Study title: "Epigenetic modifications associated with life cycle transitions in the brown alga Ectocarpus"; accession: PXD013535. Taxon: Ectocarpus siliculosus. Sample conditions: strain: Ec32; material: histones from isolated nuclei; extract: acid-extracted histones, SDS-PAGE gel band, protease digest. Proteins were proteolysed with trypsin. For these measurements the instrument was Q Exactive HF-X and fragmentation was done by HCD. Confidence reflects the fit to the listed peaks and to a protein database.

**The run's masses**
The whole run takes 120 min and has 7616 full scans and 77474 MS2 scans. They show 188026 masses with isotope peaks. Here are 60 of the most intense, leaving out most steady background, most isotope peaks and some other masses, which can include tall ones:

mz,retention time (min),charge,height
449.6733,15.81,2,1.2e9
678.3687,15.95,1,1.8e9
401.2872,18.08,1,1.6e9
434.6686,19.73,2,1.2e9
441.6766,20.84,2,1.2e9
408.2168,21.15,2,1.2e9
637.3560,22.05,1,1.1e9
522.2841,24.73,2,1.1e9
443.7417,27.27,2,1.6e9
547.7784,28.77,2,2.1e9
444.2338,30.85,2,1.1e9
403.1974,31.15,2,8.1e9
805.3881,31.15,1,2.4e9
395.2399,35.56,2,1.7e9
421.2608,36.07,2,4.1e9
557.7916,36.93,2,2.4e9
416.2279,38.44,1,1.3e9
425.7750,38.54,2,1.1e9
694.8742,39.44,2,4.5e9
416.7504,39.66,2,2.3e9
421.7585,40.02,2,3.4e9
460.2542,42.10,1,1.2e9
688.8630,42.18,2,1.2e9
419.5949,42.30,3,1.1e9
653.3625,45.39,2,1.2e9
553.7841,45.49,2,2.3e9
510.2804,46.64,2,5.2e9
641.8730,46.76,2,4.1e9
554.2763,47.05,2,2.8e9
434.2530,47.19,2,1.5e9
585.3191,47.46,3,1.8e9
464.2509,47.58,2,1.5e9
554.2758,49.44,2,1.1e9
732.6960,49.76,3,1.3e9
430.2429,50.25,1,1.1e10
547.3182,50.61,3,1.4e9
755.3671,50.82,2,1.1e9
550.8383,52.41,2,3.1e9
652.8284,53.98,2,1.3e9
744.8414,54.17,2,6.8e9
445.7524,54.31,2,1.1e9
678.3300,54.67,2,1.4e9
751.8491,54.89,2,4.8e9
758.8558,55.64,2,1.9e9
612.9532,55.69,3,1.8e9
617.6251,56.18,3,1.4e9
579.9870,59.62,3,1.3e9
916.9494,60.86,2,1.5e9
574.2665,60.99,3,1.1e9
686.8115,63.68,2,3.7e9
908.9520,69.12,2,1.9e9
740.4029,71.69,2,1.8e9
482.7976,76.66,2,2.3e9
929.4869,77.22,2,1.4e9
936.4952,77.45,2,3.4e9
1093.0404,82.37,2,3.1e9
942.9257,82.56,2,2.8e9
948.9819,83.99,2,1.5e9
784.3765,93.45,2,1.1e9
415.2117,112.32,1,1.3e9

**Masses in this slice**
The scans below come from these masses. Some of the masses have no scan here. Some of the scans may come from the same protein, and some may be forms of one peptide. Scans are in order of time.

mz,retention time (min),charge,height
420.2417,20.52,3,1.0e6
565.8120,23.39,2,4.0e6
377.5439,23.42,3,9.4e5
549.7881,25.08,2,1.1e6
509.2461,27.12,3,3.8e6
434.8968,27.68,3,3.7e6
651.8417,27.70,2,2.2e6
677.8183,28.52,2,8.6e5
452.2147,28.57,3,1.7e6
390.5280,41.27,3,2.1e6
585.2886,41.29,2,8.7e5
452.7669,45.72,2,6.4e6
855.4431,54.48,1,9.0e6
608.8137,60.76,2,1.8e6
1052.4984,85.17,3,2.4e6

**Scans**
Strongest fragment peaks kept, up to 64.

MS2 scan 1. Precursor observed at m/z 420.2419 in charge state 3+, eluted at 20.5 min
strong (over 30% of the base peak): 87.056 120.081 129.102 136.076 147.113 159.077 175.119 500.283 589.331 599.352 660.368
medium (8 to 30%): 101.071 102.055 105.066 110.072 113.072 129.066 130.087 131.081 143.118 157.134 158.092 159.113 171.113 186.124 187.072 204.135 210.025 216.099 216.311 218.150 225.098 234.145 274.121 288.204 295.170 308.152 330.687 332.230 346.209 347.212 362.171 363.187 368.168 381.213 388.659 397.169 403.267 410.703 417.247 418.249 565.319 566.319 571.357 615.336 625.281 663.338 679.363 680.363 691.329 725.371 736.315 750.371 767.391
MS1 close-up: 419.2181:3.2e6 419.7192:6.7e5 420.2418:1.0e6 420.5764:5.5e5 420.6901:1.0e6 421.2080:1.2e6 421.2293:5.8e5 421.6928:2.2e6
Putative peptide: RLTEVAGEAGKK, probability 0.99
From: Argininosuccinate lyase (ASL, D8LTB1)
Matched peaks:
ion	m/z
y1	147.113
y3	332.230
y4	403.267
y6	589.331
y6++	295.170
y7	660.368
y7++	330.687
b3++	186.124
b4	500.283
b5	599.352
y1-H2O	129.102
y1-NH3	130.087
a5	571.357
immonium E	102.055

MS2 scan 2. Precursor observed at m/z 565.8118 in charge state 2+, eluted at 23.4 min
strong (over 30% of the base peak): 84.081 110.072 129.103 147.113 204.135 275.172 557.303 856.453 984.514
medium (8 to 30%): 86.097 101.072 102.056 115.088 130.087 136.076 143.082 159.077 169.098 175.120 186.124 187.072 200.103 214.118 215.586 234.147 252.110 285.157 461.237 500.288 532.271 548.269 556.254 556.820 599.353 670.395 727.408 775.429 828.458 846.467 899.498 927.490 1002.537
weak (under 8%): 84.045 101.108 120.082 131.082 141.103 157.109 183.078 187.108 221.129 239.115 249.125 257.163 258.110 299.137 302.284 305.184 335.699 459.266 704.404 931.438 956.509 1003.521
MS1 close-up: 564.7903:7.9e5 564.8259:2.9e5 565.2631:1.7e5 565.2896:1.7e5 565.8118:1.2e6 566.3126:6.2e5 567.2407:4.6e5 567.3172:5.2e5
Against scan 1, the neutral mass is about 128.09 Da lighter. Shared peaks include scan 1's b4, b5 and y1. Moved by the same mass: that scan's y3 to 204.135 (y2 here), y4 to 275.172 (y3 here), y6 to 461.237 (y5 here), y7 to 532.271 (y6 here).
Putative peptide: RLTEVAGEAGK, probability 0.99
From: Argininosuccinate lyase (ASL, D8LTB1)
Matched peaks:
ion	m/z
y1	147.113
y2	204.135
y3	275.172
y5	461.237
y6	532.271
b4	500.288
b5	599.353
b6	670.395
b6++	335.699
b7	727.408
b8	856.453
b9	927.490
b10	984.514
y1-H2O	129.103
y1-NH3	130.087
y2-H2O	186.124
y2-NH3	187.108
y3-H2O	257.163
y10-H2O	956.509
a8	828.458
a9	899.498
parent-NH3++	557.303
int(GE-CO)	159.077
int(GE)	187.072
int(AGE)	258.110
immonium E-H2O	84.045
immonium K-NH3	84.081
immonium L/I	86.097
immonium K	101.108
immonium E	102.056

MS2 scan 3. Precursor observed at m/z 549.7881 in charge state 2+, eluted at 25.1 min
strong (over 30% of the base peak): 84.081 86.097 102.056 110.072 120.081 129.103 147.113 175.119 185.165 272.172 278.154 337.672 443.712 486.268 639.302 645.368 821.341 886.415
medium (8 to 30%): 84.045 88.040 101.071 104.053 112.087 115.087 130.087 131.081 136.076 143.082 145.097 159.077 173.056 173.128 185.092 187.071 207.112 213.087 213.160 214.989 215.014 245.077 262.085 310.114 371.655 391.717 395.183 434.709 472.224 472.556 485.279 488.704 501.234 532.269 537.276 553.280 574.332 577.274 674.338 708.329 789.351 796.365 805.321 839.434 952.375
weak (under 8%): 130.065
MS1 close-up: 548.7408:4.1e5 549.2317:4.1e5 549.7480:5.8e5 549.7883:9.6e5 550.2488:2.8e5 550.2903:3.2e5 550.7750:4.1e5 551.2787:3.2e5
Putative peptide: VIPDHAQYR, probability 0.99
From: NADH dehydrogenase (Ubiquinone) (NDA, D7FTF5)
Matched peaks:
ion	m/z
y1	175.119
y4	537.276
y5	674.338
y5++	337.672
y6++	395.183
y7	886.415
y7++	443.712
b2	213.160
y7-H2O++	434.709
a2	185.165
immonium Q-NH3	84.045
immonium L/I	86.097
immonium D	88.040
immonium Q	101.071
immonium H	110.072
immonium R-NH3	112.087
immonium Y	136.076

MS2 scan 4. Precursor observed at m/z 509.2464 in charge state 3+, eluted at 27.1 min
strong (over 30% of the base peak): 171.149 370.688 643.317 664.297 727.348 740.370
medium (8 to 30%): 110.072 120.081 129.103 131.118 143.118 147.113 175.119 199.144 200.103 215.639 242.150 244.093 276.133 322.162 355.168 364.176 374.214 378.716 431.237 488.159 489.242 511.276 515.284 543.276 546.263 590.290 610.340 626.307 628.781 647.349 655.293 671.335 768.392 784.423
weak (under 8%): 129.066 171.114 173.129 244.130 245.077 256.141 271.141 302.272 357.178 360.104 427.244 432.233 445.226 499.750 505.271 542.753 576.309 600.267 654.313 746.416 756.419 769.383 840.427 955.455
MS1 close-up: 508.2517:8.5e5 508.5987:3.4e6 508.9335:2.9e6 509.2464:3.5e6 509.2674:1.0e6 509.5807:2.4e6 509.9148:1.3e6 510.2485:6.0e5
Putative peptide: VVAGDEDIHTANER, probability 0.99
From: Argininosuccinate lyase (ASL, D8LTB1)
Matched peaks:
ion	m/z
y1	175.119
y4	489.242
y5	590.290
y6	727.348
y6++	364.176
y7	840.427
y8	955.455
y9++	542.753
y10++	600.267
y11++	628.781
y12++	664.297
b2	199.144
y6-H2O++	355.168
y12-H2O++	655.293
a2	171.149
int(AGD)	244.093
int(DED)	360.104
immonium H	110.072

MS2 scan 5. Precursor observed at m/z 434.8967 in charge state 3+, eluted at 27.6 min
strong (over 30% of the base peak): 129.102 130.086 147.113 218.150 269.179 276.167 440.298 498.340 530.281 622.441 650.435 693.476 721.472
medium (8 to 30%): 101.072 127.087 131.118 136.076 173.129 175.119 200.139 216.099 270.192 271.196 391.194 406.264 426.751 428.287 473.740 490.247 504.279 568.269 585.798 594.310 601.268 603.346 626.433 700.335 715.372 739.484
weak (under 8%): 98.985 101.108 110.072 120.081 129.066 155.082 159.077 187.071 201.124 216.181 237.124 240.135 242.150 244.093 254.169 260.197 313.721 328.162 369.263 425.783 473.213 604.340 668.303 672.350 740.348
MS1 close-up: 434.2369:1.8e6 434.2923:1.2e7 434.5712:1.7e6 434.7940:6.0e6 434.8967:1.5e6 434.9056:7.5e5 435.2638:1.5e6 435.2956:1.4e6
Putative peptide: SRNDQVVLDTR, probability 0.90
From: Argininosuccinate lyase (ASL, D8LTB1)
Matched peaks:
ion	m/z
y1	175.119
y2	276.167
y3	391.194
y4	504.279
y5	603.346
y9++	530.281
b4	473.213
b5	601.268
b6	700.335
immonium Q	101.072
Likely co-fragmented peptide: RVLAPLAK, 2+, precursor 434.29. Ions: y1 147.113, y2 218.150, b3 369.263, y4 428.287, b4 440.298, b6 650.435, b7 721.472

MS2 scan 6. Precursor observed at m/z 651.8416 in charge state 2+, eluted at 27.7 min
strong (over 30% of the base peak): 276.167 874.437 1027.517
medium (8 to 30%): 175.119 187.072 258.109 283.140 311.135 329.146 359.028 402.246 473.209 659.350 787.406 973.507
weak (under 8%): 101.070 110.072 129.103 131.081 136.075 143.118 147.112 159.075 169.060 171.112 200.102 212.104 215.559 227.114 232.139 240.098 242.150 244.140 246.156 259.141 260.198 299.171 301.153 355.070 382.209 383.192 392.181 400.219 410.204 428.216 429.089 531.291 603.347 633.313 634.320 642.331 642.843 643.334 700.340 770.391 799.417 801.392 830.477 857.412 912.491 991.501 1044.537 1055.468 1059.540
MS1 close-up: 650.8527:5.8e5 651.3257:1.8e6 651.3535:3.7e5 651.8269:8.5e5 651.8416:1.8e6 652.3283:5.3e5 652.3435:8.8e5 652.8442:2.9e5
The same neutral mass as scan 5, in a different charge state and at about the same time. The peaks in common include that scan's b4, b6, y1, y2 and y5.
Putative peptide: SRNDQVVLDTR, probability 0.99
From: Argininosuccinate lyase (ASL, D8LTB1)
Matched peaks:
ion	m/z
y1	175.119
y2	276.167
y5	603.347
y7	830.477
y9	1059.540
b2	244.140
b4	473.209
b6	700.340
b7	799.417
b8	912.491
b9	1027.517
y2-NH3	259.141
b2-NH3	227.114
parent-H2O++	642.843
parent-NH3++	643.334
immonium Q	101.070

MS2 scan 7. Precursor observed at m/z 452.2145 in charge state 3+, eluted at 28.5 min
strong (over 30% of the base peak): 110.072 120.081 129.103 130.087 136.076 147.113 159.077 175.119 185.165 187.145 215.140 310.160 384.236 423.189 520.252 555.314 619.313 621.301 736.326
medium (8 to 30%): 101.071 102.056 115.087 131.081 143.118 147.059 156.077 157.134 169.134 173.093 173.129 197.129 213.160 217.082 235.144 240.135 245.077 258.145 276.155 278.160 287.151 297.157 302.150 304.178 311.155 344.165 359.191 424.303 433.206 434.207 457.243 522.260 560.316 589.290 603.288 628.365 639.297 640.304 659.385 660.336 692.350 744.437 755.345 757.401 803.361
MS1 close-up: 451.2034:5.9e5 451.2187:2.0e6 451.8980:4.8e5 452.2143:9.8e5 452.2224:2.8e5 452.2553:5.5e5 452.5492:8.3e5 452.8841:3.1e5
Putative peptide: FRTDTDPVM[Oxidation]EK, probability 0.99
From: Argininosuccinate lyase (ASL, D8LTB1)
Matched peaks:
ion	m/z
y1	147.113
y2	276.155
y3	423.189
y4	522.260
y5	619.313
y5++	310.160
b2	304.178
b4	520.252
b5	621.301
b5++	311.155
b6	736.326
y1-H2O	129.103
y1-NH3	130.087
y2-H2O	258.145
y3-CH4SO	359.191
y5-CH4SO	555.314
y5-CH4SO++	278.160
b2-NH3	287.151
b5-H2O	603.288
b5-H2O++	302.150
int(PVM[Oxidation])	344.165
immonium E	102.056
immonium F	120.081

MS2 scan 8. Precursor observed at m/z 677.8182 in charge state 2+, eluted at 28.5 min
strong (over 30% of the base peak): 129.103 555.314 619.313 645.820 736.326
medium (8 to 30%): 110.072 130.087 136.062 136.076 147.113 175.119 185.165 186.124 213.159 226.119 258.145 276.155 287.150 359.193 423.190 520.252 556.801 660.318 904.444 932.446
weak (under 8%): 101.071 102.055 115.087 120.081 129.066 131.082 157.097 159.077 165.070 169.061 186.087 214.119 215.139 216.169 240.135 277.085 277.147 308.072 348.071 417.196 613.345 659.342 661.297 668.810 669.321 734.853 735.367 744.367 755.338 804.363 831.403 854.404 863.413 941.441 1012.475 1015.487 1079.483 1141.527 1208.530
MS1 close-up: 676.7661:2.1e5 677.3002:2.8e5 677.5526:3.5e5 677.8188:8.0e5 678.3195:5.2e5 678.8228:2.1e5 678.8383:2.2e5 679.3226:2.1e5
The same neutral mass as scan 7, at another charge and at about the same time. The peaks in common include scan 7's b4, b6, y1, y2, y3 and y5.
Putative peptide: FRTDTDPVM[Oxidation]EK, probability 0.99
From: Argininosuccinate lyase (ASL, D8LTB1)
Matched peaks:
ion	m/z
y1	147.113
y2	276.155
y3	423.190
y5	619.313
b4	520.252
b6	736.326
b7++	417.196
b8	932.446
b9	1079.483
b10	1208.530
y1-H2O	129.103
y1-NH3	130.087
y2-H2O	258.145
y3-CH4SO	359.193
y5-CH4SO	555.314
b2-NH3	287.150
b9-CH4SO	1015.487
parent-CH4SO++	645.820
parent-H2O++	668.810
immonium E	102.055
immonium F	120.081

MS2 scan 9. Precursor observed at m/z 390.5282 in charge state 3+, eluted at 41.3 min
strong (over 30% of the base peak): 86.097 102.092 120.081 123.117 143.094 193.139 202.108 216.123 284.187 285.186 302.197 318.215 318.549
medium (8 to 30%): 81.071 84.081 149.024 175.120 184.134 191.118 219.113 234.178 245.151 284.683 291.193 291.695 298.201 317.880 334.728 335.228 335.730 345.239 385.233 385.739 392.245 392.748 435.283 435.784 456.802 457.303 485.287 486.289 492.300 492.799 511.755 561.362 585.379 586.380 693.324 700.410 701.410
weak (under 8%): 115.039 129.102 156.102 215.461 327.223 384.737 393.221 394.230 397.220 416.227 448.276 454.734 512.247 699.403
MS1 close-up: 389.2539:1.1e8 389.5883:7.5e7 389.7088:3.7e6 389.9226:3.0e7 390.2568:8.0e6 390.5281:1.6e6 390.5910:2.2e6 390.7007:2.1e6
Putative peptide: FNDSLRFDR, probability 0.90
From: Argininosuccinate lyase (ASL, D8LTB1)
Matched peaks:
ion	m/z
y1	175.120
y3++	219.113
y6++	397.220
y7++	454.734
y8++	511.755
immonium L/I	86.097
immonium F	120.081

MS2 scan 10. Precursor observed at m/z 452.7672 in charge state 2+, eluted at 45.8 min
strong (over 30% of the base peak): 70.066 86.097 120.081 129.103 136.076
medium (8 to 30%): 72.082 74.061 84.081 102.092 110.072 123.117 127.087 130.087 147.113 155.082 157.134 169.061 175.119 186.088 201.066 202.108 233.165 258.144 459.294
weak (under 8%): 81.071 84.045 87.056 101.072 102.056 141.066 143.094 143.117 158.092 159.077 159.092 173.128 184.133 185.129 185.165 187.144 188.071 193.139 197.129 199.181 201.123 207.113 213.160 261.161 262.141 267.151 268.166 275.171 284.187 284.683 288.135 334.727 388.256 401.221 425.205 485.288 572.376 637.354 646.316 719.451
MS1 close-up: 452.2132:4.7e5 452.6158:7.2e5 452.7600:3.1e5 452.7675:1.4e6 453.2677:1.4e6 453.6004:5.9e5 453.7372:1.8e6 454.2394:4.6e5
Putative peptide: ANFIALQK, probability 0.99
From: NADH dehydrogenase (Ubiquinone) (NDA, D7FTF5)
Matched peaks:
ion	m/z
y1	147.113
y2	275.171
y3	388.256
y4	459.294
y5	572.376
y6	719.451
b2	186.088
y1-H2O	129.103
y1-NH3	130.087
y2-NH3	258.144
b2-NH3	169.061
a2	158.092
immonium Q-NH3	84.045
immonium K-NH3	84.081
immonium L/I	86.097
immonium N	87.056
immonium Q	101.072
immonium F	120.081

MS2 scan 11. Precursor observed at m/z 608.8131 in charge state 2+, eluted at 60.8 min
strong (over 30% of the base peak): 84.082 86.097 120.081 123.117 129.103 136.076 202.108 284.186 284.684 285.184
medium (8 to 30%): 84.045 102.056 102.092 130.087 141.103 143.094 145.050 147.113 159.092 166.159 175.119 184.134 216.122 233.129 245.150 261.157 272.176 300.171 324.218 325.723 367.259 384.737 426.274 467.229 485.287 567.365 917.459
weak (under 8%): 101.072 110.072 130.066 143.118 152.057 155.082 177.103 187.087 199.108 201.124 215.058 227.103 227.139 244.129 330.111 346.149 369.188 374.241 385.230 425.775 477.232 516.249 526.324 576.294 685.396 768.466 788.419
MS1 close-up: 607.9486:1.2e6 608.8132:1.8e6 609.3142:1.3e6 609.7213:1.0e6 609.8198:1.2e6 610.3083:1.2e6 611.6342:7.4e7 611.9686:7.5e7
Putative peptide: LWEAVDELNK, probability 0.99
From: NADH dehydrogenase (Ubiquinone) (NDA, D7FTF5)
Matched peaks:
ion	m/z
y1	147.113
y2	261.157
y3	374.241
y7	788.419
y8	917.459
b2	300.171
y1-H2O	129.103
y1-NH3	130.087
y2-NH3	244.129
a2	272.176
immonium E-H2O	84.045
immonium K-NH3	84.082
immonium L/I	86.097
immonium E	102.056
immonium W	159.092

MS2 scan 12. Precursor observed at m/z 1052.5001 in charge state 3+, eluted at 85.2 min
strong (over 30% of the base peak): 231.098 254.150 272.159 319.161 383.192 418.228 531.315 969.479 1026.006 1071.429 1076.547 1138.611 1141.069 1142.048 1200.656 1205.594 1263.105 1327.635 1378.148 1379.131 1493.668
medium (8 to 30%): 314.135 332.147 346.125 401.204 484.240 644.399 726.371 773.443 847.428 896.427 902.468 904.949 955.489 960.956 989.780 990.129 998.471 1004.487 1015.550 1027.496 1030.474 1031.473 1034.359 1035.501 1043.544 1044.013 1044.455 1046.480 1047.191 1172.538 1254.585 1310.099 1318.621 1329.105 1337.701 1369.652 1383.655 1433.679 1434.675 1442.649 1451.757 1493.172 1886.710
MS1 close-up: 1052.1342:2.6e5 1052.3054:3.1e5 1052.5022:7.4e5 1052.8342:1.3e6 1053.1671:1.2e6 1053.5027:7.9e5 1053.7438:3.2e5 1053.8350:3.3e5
Putative peptide: VATETEDEETIEDEINHGQLEELLVDGK, probability 0.99
From: NADH dehydrogenase (Ubiquinone) (NDA, D7FTF5)
Matched peaks:
ion	m/z
y3	319.161
y4	418.228
y5	531.315
y6	644.399
y7	773.443
y8	902.468
y9	1015.550
y11	1200.656
y12	1337.701
y13	1451.757
y13++	726.371
y15++	847.428
y16++	904.949
y17++	969.479
y18++	1026.006
y19++	1076.547
y20++	1141.069
y21++	1205.594
y22++	1263.105
y23++	1327.635
y24++	1378.148
y25++	1442.649
y26++	1493.172
b3	272.159
b4	401.204
b24++	1369.652
y16-NH3++	896.427
y17-NH3++	960.956
y22-NH3++	1254.585
y23-H2O++	1318.621
y25-H2O++	1433.679
b3-H2O	254.150
b4-H2O	383.192
b5-H2O	484.240
parent-H2O+++	1046.480
int(TE)	231.098
int(TET-H2O)	314.135
int(TET)	332.147
int(TED)	346.125
y26++ isotope	1493.668

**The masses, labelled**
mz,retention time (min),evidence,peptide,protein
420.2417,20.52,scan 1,RLTEVAGEAGKK,ASL
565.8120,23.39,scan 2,RLTEVAGEAGK,ASL
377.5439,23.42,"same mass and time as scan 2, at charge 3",RLTEVAGEAGK,ASL
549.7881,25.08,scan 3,VIPDHAQYR,NDA
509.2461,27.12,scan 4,VVAGDEDIHTANER,ASL
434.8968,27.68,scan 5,SRNDQVVLDTR,ASL
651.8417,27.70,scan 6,SRNDQVVLDTR,ASL
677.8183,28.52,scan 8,FRTDTDPVM[Oxidation]EK,ASL
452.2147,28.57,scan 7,FRTDTDPVM[Oxidation]EK,ASL
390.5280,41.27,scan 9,FNDSLRFDR,ASL
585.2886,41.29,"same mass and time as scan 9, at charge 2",FNDSLRFDR,ASL
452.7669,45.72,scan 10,ANFIALQK,NDA
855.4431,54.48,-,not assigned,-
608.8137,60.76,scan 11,LWEAVDELNK,NDA
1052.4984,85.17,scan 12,VATETEDEETIEDEINHGQLEELLVDGK,NDA

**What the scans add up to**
- Scans 1, 2, 4, 5, 6, 7, 8 and 9: 6 peptides of Argininosuccinate lyase (ASL, D8LTB1). These scans cover residues 22-41, 90-115 and 121-131 of its 476 residues.
- Scans 3, 10, 11 and 12: 4 peptides of NADH dehydrogenase (Ubiquinone) (NDA, D7FTF5). These scans cover residues 31-38, 46-54, 67-94 and 108-117 of its 125 residues.